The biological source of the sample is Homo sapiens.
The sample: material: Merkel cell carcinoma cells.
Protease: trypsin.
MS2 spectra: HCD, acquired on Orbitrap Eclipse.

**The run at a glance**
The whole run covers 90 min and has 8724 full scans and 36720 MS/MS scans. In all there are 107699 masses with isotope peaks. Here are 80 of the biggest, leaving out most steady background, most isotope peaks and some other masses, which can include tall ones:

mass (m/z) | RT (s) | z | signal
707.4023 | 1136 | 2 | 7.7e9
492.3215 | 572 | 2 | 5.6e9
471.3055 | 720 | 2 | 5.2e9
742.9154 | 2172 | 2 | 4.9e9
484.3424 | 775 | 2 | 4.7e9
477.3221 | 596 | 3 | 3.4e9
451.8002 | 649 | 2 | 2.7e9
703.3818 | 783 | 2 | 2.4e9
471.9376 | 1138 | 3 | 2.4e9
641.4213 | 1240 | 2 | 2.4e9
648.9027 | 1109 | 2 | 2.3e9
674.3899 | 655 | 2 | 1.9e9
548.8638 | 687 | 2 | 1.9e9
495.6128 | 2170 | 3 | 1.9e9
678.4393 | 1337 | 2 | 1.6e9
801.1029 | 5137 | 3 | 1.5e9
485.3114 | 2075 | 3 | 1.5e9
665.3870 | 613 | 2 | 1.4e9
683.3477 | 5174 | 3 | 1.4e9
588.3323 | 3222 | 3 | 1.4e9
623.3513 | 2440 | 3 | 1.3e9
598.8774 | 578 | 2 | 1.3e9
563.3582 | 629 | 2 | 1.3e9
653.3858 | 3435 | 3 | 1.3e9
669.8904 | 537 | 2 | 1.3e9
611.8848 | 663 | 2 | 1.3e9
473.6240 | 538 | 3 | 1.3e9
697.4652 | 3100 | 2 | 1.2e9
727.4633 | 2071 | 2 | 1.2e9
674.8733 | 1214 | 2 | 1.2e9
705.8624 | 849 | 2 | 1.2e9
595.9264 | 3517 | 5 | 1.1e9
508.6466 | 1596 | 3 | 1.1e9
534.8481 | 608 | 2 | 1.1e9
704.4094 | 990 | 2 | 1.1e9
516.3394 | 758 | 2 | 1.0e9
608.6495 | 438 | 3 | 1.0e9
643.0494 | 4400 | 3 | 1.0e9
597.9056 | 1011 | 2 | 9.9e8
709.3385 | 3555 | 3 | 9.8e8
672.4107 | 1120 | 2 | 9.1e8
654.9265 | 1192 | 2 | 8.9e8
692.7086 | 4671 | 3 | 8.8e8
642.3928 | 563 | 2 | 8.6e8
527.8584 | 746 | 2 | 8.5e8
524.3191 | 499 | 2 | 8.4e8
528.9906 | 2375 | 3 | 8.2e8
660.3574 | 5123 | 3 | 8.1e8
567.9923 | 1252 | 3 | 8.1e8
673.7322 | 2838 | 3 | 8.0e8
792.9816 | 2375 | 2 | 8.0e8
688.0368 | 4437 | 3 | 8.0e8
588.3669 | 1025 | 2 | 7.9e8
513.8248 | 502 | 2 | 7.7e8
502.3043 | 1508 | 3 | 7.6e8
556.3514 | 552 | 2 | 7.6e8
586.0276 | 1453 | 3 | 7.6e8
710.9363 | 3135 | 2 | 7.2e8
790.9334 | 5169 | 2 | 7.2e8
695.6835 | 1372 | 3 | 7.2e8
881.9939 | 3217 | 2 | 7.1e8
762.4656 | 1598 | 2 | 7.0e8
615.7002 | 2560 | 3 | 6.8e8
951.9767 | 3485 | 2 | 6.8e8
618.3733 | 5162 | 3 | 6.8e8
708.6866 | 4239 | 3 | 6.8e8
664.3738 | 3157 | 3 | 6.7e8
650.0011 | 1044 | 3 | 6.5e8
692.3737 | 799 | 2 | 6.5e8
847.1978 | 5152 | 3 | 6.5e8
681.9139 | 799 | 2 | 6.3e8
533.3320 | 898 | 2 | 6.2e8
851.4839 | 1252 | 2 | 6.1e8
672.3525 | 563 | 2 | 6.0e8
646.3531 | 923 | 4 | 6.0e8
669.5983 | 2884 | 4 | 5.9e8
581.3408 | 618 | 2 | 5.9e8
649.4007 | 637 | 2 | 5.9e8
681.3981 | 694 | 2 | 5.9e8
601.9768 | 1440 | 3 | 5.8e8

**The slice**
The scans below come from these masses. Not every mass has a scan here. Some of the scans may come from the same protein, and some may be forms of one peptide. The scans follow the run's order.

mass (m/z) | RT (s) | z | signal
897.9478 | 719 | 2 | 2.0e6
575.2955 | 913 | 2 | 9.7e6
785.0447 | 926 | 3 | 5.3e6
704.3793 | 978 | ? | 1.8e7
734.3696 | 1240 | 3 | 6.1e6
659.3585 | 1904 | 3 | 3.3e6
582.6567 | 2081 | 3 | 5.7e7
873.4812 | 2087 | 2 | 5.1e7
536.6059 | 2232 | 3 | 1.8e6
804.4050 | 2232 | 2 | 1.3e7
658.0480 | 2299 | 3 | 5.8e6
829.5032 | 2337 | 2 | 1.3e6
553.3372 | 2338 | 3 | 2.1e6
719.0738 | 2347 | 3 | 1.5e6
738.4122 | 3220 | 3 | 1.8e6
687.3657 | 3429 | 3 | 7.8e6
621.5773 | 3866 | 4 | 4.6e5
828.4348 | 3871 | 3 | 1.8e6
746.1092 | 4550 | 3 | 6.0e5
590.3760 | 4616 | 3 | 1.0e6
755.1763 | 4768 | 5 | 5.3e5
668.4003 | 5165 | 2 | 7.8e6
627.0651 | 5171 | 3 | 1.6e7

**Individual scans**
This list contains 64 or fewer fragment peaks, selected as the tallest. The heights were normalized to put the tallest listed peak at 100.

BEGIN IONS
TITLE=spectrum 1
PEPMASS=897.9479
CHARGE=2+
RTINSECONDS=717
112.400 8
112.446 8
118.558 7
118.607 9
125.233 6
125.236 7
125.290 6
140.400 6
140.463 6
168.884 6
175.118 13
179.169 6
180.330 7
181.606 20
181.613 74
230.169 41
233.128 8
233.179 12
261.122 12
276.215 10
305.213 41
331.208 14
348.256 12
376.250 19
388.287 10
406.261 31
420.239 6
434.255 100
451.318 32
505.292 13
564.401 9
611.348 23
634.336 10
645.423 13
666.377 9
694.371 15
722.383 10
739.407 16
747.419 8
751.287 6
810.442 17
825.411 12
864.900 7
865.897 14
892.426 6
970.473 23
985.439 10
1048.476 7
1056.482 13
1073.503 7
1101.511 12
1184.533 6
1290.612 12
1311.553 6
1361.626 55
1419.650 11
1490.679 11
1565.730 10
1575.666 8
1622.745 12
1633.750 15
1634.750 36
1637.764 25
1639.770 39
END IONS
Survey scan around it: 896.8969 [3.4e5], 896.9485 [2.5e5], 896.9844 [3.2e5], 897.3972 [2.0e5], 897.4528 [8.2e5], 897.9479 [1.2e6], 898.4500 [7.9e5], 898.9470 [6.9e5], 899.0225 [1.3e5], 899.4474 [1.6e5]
Annotated peaks: 305.21 = intact tag, 406.26 = a1, 434.26 = b1, 451.32 = y1, 611.35 = y2, 666.38 = a3, 694.37 = b3, 722.38 = y3-NH3, 739.41 = y3, 751.29 = int PYMC[+57.0215]AQ, 810.44 = y4, 825.41 = b4, 970.47 = y5, 985.44 = b5, 1056.48 = b6, 1101.51 = y6, 1184.53 = b7, 1361.63 = y8
Proposed peptide: [+304.2071]-EPYMC[+57.0215]AQC[+57.0215]K[+304.2071]
Reliability: very likely
Also possible: none

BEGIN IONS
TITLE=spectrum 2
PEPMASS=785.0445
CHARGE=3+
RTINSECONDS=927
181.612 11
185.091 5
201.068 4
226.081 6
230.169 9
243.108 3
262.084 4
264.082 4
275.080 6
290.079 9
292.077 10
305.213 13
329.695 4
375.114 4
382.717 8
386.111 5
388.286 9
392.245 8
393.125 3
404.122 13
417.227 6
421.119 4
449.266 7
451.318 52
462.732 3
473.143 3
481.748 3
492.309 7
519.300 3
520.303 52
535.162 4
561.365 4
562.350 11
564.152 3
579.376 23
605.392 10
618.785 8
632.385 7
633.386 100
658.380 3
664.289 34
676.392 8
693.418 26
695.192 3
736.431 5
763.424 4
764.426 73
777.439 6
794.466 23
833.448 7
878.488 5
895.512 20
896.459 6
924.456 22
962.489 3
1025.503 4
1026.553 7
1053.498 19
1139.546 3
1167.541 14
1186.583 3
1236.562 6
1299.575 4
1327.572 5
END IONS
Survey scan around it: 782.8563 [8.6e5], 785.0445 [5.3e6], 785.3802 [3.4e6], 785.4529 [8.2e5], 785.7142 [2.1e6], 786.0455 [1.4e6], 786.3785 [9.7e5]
Annotated peaks: 243.11 = int NQ, 262.08 = int C[+57.0215]E-CO, 264.08 = int MC[+57.0215]-CO, 275.08 = int NC[+57.0215], 290.08 = int C[+57.0215]E, 292.08 = int MC[+57.0215], 305.21 = intact tag, 375.11 = int C[+57.0215]MT-H2O, 386.11 = int C[+57.0215]EN-H2O, 392.25 = b1, 393.13 = int C[+57.0215]MT, 404.12 = int C[+57.0215]EN, 421.12 = int MC[+57.0215]E, 449.27 = b2, 451.32 = y1, 492.31 = a3, 520.30 = b3, 535.16 = int MC[+57.0215]EN, 561.37 = y2-H2O, 562.35 = y2-NH3, 564.15 = int C[+57.0215]ENC[+57.0215], 579.38 = y2, 605.39 = a4, 633.39 = b4, 676.39 = y3-NH3, 693.42 = y3, 736.43 = a5, 764.43 = b5, 777.44 = y4-NH3, 794.47 = y4, 878.49 = y5-NH3, 895.51 = y5, 896.46 = a6, 924.46 = b6, 1025.50 = a7, 1026.55 = y6, 1053.50 = b7, 1139.55 = a8, 1167.54 = b8, 1186.58 = y7, 1299.58 = a9, 1327.57 = b9
Proposed peptide: [+304.2071]-SGAIMC[+57.0215]ENC[+57.0215]MTTNQK[+304.2071]
Reliability: near certain
Also possible: none

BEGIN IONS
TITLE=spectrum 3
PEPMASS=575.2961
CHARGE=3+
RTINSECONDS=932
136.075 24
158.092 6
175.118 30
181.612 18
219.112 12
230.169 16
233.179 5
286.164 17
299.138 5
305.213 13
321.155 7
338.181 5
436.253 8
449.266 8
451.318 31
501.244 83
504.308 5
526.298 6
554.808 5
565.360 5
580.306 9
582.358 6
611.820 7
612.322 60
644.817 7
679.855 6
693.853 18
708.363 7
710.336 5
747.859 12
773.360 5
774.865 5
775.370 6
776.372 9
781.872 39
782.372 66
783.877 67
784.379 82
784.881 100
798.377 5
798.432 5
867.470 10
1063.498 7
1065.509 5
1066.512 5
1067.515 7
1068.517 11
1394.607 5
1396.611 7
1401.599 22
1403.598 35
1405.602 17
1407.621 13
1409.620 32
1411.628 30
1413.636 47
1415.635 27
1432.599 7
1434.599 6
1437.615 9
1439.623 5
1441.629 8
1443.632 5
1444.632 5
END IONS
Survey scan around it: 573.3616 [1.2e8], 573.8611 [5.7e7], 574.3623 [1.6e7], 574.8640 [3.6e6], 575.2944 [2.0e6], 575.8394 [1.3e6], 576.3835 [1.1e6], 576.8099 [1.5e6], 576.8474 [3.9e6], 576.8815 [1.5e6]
Annotated peaks: no ion series assigned
Proposed peptide: no peptide assigned

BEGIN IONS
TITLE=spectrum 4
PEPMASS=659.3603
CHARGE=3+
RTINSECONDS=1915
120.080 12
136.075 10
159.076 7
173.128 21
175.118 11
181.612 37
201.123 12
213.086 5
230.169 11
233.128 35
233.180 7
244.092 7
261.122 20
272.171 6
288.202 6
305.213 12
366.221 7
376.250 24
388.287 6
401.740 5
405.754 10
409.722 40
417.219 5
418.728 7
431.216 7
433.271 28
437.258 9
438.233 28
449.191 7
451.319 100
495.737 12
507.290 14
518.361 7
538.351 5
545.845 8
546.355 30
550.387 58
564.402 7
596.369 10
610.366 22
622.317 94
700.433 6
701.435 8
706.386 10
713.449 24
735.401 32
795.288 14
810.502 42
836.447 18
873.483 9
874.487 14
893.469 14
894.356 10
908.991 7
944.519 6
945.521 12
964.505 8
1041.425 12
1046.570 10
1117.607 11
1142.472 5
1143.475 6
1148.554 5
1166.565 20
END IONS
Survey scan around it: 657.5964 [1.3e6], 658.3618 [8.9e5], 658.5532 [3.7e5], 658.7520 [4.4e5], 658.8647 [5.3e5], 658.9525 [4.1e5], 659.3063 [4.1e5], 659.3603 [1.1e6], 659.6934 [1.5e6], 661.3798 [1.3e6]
Annotated peaks: 136.08 = immonium Y, 159.08 = int TG, 213.09 = int DP, 233.13 = int PY-CO, 261.12 = int PY, 305.21 = intact tag, 376.25 = b1, 405.75 = y4 2+, 451.32 = y1, 507.29 = b2, 550.39 = y2, 622.32 = b3, 713.45 = y3, 735.40 = b4, 810.50 = y4, 836.45 = b5, 893.47 = b6, 964.51 = b7, 1148.55 = b9-H2O, 1166.57 = b9
Proposed peptide: [+304.2071]-AMDITGASDPYVK[+304.2071]
Reliability: near certain
Also possible: none

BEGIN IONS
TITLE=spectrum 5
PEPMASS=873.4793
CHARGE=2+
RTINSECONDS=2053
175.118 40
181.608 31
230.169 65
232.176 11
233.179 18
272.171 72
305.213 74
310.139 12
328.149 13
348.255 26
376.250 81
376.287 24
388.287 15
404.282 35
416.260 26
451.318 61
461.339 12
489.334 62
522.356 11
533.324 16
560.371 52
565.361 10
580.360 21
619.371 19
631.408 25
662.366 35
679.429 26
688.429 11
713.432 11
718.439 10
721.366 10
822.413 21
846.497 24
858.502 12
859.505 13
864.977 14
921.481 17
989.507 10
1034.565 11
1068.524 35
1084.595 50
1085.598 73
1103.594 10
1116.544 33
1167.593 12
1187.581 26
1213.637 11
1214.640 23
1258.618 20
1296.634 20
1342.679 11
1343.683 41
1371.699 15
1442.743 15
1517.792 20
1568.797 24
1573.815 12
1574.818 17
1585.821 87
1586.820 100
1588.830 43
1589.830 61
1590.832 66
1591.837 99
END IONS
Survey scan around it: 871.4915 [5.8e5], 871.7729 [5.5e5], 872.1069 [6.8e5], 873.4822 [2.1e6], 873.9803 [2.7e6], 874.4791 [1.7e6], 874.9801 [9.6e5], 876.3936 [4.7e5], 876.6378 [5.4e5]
Annotated peaks: 175.12 = y1, 305.21 = intact tag, 376.29 = a1, 404.28 = b1, 416.26 = y3, 533.32 = b2, 662.37 = b3, 858.50 = y7, 859.51 = y7 13C, 989.51 = b6, 1084.60 = y9, 1213.64 = y10, 1342.68 = y11
Proposed peptide: [+304.2071]-VEEPETLVELQR
Reliability: very likely
Also possible: none

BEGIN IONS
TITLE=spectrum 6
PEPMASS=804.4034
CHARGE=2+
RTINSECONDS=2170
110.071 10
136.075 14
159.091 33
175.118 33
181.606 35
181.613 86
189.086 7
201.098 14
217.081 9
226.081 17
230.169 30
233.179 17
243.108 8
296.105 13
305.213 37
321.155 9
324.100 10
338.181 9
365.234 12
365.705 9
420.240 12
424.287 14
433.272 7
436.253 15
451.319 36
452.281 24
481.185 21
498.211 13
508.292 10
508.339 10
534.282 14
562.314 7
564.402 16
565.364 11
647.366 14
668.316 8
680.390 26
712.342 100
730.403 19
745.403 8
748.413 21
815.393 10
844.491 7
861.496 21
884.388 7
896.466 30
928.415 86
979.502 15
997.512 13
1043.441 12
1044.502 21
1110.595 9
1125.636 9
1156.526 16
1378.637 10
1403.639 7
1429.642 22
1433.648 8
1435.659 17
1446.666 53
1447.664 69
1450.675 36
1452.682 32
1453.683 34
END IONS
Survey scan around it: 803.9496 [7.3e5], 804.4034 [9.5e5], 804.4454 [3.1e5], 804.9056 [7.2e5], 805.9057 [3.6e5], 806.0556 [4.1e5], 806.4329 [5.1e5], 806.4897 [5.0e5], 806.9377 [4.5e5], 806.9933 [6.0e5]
Annotated peaks: 136.08 = immonium Y, 175.12 = y1, 305.21 = intact tag, 321.16 = y2-NH3, 338.18 = y2, 424.29 = a1, 452.28 = b1, 481.19 = y3-NH3, 498.21 = y3, 565.36 = b2, 680.39 = b3, 712.34 = y5, 896.47 = b5, 928.42 = y7, 979.50 = b6-H2O, 997.51 = b6, 1043.44 = y8, 1110.60 = b7, 1156.53 = y9
Proposed peptide: [+304.2071]-FLDTDTIC[+57.0215]YR
Reliability: near certain
Also possible: none

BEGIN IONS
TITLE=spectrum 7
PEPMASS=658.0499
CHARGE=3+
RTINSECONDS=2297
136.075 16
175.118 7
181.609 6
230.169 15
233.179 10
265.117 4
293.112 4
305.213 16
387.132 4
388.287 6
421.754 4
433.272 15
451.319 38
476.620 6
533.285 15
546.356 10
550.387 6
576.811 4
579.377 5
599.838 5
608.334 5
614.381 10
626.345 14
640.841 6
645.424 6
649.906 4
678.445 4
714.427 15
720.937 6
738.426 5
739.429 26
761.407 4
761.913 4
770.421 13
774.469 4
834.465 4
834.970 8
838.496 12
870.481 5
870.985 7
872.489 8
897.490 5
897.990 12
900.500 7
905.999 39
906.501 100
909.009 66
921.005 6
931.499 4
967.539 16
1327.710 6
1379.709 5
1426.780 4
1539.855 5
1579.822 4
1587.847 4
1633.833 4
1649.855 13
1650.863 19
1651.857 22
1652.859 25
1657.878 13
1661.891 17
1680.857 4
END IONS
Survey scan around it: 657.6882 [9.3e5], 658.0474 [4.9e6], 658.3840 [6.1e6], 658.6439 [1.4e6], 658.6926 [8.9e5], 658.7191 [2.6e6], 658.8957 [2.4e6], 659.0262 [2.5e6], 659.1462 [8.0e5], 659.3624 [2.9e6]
Annotated peaks: 305.21 = intact tag, 433.27 = b1, 451.32 = y1, 546.36 = b2, 579.38 = y2, 599.84 = y7 2+, 645.42 = b3, 774.47 = b4, 1327.71 = y8, 1426.78 = y9, 1539.86 = y10
Proposed peptide: [+304.2071]-QLVEQVEQIQK[+304.2071] plus a sodium ion in place of a proton (+21.982 Da), site not determined
Reliability: toss-up
Also possible: none

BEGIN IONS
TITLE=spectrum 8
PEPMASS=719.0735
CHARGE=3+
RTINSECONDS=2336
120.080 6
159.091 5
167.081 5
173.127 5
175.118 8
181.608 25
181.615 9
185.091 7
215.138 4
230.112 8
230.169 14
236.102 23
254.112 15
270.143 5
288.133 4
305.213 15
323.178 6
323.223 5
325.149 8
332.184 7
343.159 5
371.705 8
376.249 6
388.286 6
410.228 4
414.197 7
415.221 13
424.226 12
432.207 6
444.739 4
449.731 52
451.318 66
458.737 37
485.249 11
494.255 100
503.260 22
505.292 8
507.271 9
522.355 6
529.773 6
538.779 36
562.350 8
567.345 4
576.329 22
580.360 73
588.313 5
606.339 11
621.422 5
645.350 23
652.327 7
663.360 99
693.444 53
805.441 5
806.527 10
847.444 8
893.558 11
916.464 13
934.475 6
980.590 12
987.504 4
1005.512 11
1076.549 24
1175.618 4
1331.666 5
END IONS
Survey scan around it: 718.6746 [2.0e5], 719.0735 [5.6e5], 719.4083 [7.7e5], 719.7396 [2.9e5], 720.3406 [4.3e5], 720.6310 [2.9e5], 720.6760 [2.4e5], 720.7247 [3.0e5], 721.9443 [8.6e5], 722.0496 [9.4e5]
Annotated peaks: 167.08 = int SP-H2O, 185.09 = int SP, 230.11 = int SAA, 305.21 = intact tag, 343.16 = int ASPS, 376.25 = b1, 414.20 = int PSSAA, 451.32 = y1, 505.29 = b2, 562.35 = y2-H2O, 576.33 = b3, 580.36 = y2, 645.35 = b4-H2O, 663.36 = b4, 693.44 = y3, 806.53 = y4, 847.44 = b6, 893.56 = y5, 916.46 = b7-H2O, 934.48 = b7, 980.59 = y6, 987.50 = b8-H2O, 1005.51 = b8, 1076.55 = b9, 1175.62 = b10, 1331.67 = b12-H2O
Proposed peptide: [+304.2071]-AEASPSSAAVSSLIEK[+304.2071]
Reliability: near certain
Also possible: none

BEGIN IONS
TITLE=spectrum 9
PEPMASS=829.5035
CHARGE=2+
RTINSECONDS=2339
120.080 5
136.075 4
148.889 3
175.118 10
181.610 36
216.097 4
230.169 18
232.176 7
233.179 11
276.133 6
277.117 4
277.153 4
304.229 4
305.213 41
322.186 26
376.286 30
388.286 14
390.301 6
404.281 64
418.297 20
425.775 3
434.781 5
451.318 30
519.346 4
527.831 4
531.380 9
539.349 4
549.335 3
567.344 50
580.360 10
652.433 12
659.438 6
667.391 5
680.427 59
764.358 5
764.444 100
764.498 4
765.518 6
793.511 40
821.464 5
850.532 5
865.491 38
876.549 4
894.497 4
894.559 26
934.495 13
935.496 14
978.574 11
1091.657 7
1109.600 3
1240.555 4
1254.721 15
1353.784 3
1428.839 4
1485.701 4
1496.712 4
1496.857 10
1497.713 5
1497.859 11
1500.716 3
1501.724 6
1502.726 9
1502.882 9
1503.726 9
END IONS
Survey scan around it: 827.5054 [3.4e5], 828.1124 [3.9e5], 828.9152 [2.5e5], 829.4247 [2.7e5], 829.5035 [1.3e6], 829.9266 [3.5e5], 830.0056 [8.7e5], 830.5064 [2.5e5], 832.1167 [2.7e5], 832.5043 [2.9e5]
Annotated peaks: 136.08 = immonium Y, 277.15 = int YL, 305.21 = intact tag, 376.29 = a1, 404.28 = b1, 451.32 = y1, 539.35 = a2, 549.34 = b2-H2O, 567.34 = b2, 580.36 = y2, 652.43 = a3, 667.39 = y3, 680.43 = b3, 764.44 = y4, 765.52 = a4, 793.51 = b4, 865.49 = y5, 876.55 = b5-H2O, 894.56 = b5, 978.57 = y6, 1091.66 = y7, 1254.72 = y8
Proposed peptide: [+304.2071]-VYLITPSEK[+304.2071]
Reliability: near certain
Also possible: none

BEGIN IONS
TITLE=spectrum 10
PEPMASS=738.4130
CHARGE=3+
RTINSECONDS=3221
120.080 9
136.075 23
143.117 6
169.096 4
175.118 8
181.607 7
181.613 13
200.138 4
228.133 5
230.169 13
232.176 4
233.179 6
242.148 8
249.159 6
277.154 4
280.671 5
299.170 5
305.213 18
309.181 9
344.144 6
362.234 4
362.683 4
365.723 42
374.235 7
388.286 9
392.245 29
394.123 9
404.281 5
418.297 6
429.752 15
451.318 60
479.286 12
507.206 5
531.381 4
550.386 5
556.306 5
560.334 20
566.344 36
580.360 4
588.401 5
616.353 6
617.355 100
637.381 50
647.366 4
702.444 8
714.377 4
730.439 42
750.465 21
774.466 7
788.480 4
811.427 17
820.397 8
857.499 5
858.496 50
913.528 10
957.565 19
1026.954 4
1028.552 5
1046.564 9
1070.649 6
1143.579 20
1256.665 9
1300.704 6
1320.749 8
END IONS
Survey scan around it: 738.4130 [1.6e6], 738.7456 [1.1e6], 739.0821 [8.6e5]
Annotated peaks: 136.08 = immonium Y, 169.10 = int PA, 200.14 = int QV-CO, 228.13 = int QV, 242.15 = int LQ, 249.16 = int YL-CO, 277.15 = int YL, 299.17 = int GLQ, 305.21 = intact tag, 344.14 = int LN[+0.9840]D, 392.25 = b1, 394.12 = int N[+0.9840]DY, 451.32 = y1, 507.21 = int LN[+0.9840]DY, 560.33 = b3, 566.34 = y2, 617.36 = b4, 637.38 = y3, 702.44 = a5, 730.44 = b5, 750.47 = y4, 858.50 = b6, 913.53 = y5, 957.57 = b7, 1028.55 = y6, 1070.65 = b8, 1143.58 = y7, 1256.67 = y8, 1300.70 = b10
Proposed peptide: [+304.2071]-SPAGLQVLN[+0.9840]DYLADK[+304.2071]
Reliability: near certain
Also possible: none

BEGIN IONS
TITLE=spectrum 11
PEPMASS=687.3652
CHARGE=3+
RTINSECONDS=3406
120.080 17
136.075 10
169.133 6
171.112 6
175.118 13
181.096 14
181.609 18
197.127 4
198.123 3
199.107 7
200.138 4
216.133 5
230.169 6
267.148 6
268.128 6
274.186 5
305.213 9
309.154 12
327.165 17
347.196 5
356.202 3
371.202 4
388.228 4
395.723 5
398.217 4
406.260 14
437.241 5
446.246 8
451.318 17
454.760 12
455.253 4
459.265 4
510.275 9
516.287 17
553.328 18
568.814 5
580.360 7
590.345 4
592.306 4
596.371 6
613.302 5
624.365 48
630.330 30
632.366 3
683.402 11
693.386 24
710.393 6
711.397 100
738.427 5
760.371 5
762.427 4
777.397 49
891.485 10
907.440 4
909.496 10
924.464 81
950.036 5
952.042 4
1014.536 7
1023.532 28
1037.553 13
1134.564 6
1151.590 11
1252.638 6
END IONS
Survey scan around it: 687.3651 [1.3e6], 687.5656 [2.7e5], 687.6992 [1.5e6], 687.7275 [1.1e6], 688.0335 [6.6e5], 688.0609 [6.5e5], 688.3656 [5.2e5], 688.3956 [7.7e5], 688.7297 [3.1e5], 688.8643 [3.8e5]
Annotated peaks: 120.08 = immonium F, 171.11 = int PT-CO, 175.12 = y1, 181.10 = int PT-H2O, 199.11 = int PT, 274.19 = y2, 305.21 = intact tag, 309.15 = int PTQ-H2O, 327.17 = int PTQ, 371.20 = y3-NH3, 388.23 = y3, 406.26 = b1, 459.27 = y4, 516.29 = y5, 553.33 = b2, 596.37 = a3, 613.30 = y6-NH3, 624.37 = b3, 630.33 = y6, 683.40 = a4, 693.39 = b4-H2O, 711.40 = b4, 760.37 = y7-NH3, 777.40 = y7, 891.49 = b6-H2O, 907.44 = y8-NH3, 909.50 = b6, 924.46 = y8, 1023.53 = y9, 1037.55 = b7, 1134.56 = y10-NH3, 1151.59 = y10, 1252.64 = y11
Proposed peptide: [+304.2071]-TFASPTQVFFNGANVR
Reliability: near certain
Also possible: none

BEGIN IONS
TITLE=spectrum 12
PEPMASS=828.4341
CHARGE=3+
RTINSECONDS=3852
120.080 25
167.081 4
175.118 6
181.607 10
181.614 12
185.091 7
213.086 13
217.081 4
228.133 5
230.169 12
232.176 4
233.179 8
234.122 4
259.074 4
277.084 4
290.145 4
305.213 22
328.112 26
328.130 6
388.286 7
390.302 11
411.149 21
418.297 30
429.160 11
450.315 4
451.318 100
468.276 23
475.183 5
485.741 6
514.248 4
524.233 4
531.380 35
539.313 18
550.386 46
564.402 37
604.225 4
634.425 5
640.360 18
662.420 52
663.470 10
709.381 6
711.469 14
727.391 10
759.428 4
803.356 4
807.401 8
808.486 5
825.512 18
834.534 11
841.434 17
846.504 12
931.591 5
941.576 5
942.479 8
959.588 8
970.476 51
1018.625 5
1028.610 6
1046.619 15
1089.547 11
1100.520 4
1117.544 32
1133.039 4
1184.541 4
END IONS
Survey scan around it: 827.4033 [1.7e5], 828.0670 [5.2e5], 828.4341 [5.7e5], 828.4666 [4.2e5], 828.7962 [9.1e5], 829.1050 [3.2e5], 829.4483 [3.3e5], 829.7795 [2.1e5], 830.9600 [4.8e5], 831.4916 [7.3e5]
Annotated peaks: 120.08 = immonium F, 185.09 = int PD-CO, 213.09 = int PD, 217.08 = int DT, 228.13 = int LN, 305.21 = intact tag, 328.11 = int PDD, 429.16 = int PDDT, 451.32 = y1, 468.28 = b1, 475.18 = int FPDD, 539.31 = b2, 564.40 = y2, 640.36 = b3, 709.38 = b4-H2O, 711.47 = y3, 727.39 = b4, 808.49 = y4-NH3, 825.51 = y4, 841.43 = b5, 942.48 = a6, 970.48 = b6, 1089.55 = a7, 1100.52 = b7-NH3, 1117.54 = b7
Proposed peptide: [+304.2071]-YATSNEFPDDTLNFIK[+304.2071]
Reliability: near certain
Also possible: none
Apparently also in the isolation window: [+304.2071]-ILMPSLSPTM[+15.9949]EEGNIVK[+304.2071], charge 3, m/z 828.46; its peaks: 531.38 = b2, 550.39 = y2, 662.42 = b3, 663.47 = y3, 834.53 = y5, 846.50 = b5, 959.59 = b6, 1046.62 = b7

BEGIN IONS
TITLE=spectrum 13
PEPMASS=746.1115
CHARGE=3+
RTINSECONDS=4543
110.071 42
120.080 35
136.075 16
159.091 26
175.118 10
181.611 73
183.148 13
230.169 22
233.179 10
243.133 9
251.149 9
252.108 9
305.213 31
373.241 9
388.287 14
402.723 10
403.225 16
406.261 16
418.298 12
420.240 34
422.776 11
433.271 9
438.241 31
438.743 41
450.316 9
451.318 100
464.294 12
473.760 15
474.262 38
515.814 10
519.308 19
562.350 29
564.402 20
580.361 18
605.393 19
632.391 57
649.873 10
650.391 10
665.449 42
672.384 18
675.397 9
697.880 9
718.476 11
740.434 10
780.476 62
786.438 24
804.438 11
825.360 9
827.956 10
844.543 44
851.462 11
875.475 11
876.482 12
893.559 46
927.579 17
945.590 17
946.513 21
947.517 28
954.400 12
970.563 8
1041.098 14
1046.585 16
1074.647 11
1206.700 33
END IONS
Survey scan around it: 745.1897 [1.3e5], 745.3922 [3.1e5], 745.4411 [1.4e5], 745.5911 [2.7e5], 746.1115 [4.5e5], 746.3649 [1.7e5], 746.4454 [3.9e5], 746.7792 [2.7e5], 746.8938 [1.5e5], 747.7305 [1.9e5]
Annotated peaks: 110.07 = immonium H, 120.08 = immonium F, 251.15 = int HL, 252.11 = int NH, 305.21 = intact tag, 420.24 = b1, 451.32 = y1, 515.81 = y6 2+, 519.31 = b2, 564.40 = y2, 632.39 = b3, 665.45 = y3, 672.38 = b9 2+, 740.43 = precursor-NH3 3+, 780.48 = y4, 786.44 = b11 2+, 827.96 = b12-H2O 2+, 844.54 = b5, 893.56 = y5, 927.58 = b6-H2O, 945.59 = b6, 1074.65 = b7-H2O, 1206.70 = b8
Proposed peptide: [+304.2071]-DVLLVTFNHLDTIK[+304.2071]
Reliability: near certain
Also possible: none

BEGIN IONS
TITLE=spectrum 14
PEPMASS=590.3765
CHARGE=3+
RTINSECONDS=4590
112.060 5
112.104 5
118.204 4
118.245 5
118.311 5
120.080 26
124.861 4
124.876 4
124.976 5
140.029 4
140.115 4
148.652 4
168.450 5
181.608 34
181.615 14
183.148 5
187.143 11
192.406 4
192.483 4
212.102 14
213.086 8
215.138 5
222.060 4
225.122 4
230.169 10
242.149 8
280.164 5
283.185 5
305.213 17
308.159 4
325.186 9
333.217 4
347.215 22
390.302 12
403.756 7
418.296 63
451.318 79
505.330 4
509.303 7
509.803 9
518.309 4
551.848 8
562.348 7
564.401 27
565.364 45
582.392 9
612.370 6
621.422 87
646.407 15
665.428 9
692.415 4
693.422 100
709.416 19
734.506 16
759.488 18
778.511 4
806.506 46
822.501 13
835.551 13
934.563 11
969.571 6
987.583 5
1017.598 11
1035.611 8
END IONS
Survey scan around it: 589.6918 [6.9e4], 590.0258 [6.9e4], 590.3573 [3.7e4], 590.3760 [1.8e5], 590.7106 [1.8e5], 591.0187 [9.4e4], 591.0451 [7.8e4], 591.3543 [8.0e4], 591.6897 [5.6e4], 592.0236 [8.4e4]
Annotated peaks: 120.08 = immonium F, 187.14 = int TL-CO, 215.14 = int TL, 242.15 = int QL, 305.21 = intact tag, 390.30 = a1, 418.30 = b1, 451.32 = y1, 564.40 = y2, 565.36 = b2, 621.42 = y3, 665.43 = a3, 693.42 = b3, 734.51 = y4, 778.51 = a4, 806.51 = b4, 835.55 = y5, 934.56 = b5, 1017.60 = b6-H2O, 1035.61 = b6
Proposed peptide: [+304.2071]-LFQLQTLGLK[+304.2071]
Reliability: near certain
Also possible: none

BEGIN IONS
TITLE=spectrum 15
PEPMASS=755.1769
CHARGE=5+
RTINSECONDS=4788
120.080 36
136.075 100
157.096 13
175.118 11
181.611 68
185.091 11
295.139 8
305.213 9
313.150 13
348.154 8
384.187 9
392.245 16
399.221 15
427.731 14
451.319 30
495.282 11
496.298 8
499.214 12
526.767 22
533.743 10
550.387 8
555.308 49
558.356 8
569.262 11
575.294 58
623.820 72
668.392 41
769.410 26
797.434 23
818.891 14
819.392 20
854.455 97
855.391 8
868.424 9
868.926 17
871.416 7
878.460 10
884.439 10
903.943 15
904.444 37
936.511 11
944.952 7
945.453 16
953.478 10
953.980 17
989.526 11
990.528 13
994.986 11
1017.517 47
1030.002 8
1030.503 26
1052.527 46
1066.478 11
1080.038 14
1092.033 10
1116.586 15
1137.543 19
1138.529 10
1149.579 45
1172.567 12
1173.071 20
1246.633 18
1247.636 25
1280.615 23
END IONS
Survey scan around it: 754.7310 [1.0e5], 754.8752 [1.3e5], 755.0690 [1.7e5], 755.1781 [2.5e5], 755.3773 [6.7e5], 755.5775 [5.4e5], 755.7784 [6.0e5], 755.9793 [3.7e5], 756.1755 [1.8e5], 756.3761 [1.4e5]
Annotated peaks: 120.08 = immonium F, 136.08 = immonium Y, 157.10 = int PS-CO, 175.12 = y1, 185.09 = int PS, 295.14 = int PSQ-H2O, 305.21 = intact tag, 313.15 = int PSQ, 384.19 = int PSQA, 392.25 = b1, 496.30 = y4, 499.21 = int PSQAD, 526.77 = y9 2+, 555.31 = b2, 575.29 = y10 2+, 623.82 = y11 2+, 668.39 = b3, 769.41 = y6, 797.43 = b4, 854.46 = b5, 871.42 = y16 2+, 884.44 = y7, 944.95 = y17 2+, 945.45 = y17 2+ 13C, 989.53 = a6, 990.53 = a6 13C, 1017.52 = b6, 1030.00 = y19 2+, 1052.53 = y9, 1116.59 = b7, 1149.58 = y10, 1172.57 = y22 2+, 1173.07 = y22 2+ 13C, 1246.63 = y11, 1247.64 = y11 13C
Proposed peptide: [+304.2071]-SYIEGYVPSQADVAVFEAVSSPPPADLC[+57.0215]HALR with a sodium ion in place of a proton (+21.982 Da); the site is not settled
Reliability: very likely
Also possible: none

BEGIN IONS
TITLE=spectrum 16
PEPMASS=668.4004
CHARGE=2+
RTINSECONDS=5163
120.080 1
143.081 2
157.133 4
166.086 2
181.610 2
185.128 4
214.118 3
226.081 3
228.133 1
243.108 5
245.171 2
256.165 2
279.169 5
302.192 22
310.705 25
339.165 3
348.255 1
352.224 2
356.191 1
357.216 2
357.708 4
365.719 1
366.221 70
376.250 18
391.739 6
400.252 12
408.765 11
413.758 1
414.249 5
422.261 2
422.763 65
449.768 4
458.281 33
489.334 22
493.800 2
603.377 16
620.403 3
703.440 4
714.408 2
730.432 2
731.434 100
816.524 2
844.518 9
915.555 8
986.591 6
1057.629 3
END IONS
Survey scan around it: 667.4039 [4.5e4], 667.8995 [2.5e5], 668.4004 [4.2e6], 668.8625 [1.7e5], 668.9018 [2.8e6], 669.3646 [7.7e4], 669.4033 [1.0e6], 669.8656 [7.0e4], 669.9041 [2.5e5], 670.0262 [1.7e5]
Annotated peaks: 120.08 = immonium F, 166.09 = y1, 214.12 = int AAA, 256.17 = int IAA, 279.17 = y2, 348.26 = a1, 356.19 = int INQ, 376.25 = b1, 489.33 = b2, 603.38 = b3, 703.44 = a4, 714.41 = b4-NH3, 731.43 = b4, 816.52 = a5, 844.52 = b5, 915.56 = b6, 986.59 = b7, 1057.63 = b8
Proposed peptide: [+304.2071]-AINQIAAALF
Reliability: near certain
Also possible: none

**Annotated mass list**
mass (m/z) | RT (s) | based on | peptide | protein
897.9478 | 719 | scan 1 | [+304.2071]-EPYMC[+57.0215]AQC[+57.0215]K[+304.2071] | GATAD2A
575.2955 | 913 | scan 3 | no label | -
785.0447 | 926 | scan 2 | [+304.2071]-SGAIMC[+57.0215]ENC[+57.0215]MTTNQK[+304.2071] | GATAD2A
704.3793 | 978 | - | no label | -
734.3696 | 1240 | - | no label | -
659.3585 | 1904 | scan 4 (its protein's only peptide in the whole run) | [+304.2071]-AMDITGASDPYVK[+304.2071] | SYT9 (rests on one peptide)
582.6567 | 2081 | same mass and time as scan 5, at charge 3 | [+304.2071]-VEEPETLVELQR | ATPAF2
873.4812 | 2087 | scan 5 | [+304.2071]-VEEPETLVELQR | ATPAF2
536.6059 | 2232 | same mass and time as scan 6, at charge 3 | [+304.2071]-FLDTDTIC[+57.0215]YR | ATPAF2
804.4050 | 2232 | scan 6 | [+304.2071]-FLDTDTIC[+57.0215]YR | ATPAF2
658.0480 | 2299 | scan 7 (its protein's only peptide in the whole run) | [+304.2071]-QLVEQVEQIQK[+304.2071] + a sodium ion in place of a proton (+21.982 Da) (site open) (only a guess) | TMED9, if the peptide is right (rests on one peptide)
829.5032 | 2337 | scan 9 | [+304.2071]-VYLITPSEK[+304.2071] | STXBP1
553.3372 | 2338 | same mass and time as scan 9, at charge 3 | [+304.2071]-VYLITPSEK[+304.2071] | STXBP1
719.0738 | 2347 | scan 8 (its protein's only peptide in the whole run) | [+304.2071]-AEASPSSAAVSSLIEK[+304.2071] | FGD1 (rests on one peptide)
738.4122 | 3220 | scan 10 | [+304.2071]-SPAGLQVLN[+0.9840]DYLADK[+304.2071] | EEF1B2
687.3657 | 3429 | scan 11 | [+304.2071]-TFASPTQVFFNGANVR | ATP5F1D
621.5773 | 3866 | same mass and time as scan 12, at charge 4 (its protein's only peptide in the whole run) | [+304.2071]-YATSNEFPDDTLNFIK[+304.2071] | SEMA6A (rests on one peptide)
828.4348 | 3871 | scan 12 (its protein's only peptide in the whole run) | [+304.2071]-YATSNEFPDDTLNFIK[+304.2071] | SEMA6A (rests on one peptide)
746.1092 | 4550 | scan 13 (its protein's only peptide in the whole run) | [+304.2071]-DVLLVTFNHLDTIK[+304.2071] | OSCP1 (rests on one peptide)
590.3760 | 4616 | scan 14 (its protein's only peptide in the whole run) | [+304.2071]-LFQLQTLGLK[+304.2071] | CNOT6L (or a close relative) (rests on one peptide)
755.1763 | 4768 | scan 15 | [+304.2071]-SYIEGYVPSQADVAVFEAVSSPPPADLC[+57.0215]HALR with a sodium ion in place of a proton (+21.982 Da); the site is not settled | EEF1B2
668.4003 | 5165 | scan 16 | [+304.2071]-AINQIAAALF | NCKAP1
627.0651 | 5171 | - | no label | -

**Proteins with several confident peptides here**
- Scans 1 and 2: 2 peptides of Transcriptional repressor p66-alpha (GATAD2A, Q86YP4). These scans cover residues 413-421 and 433-447 of its 633 residues.
- Scans 5 and 6: 2 peptides of ATP synthase mitochondrial F1 complex assembly factor 2 (ATPAF2, Q8N5M1). These scans cover residues 134-155 of its 289 residues.
- Scans 10 and 15: 2 peptides of Elongation factor 1-beta (EEF1B2, P24534). These scans cover residues 8-54 of its 225 residues.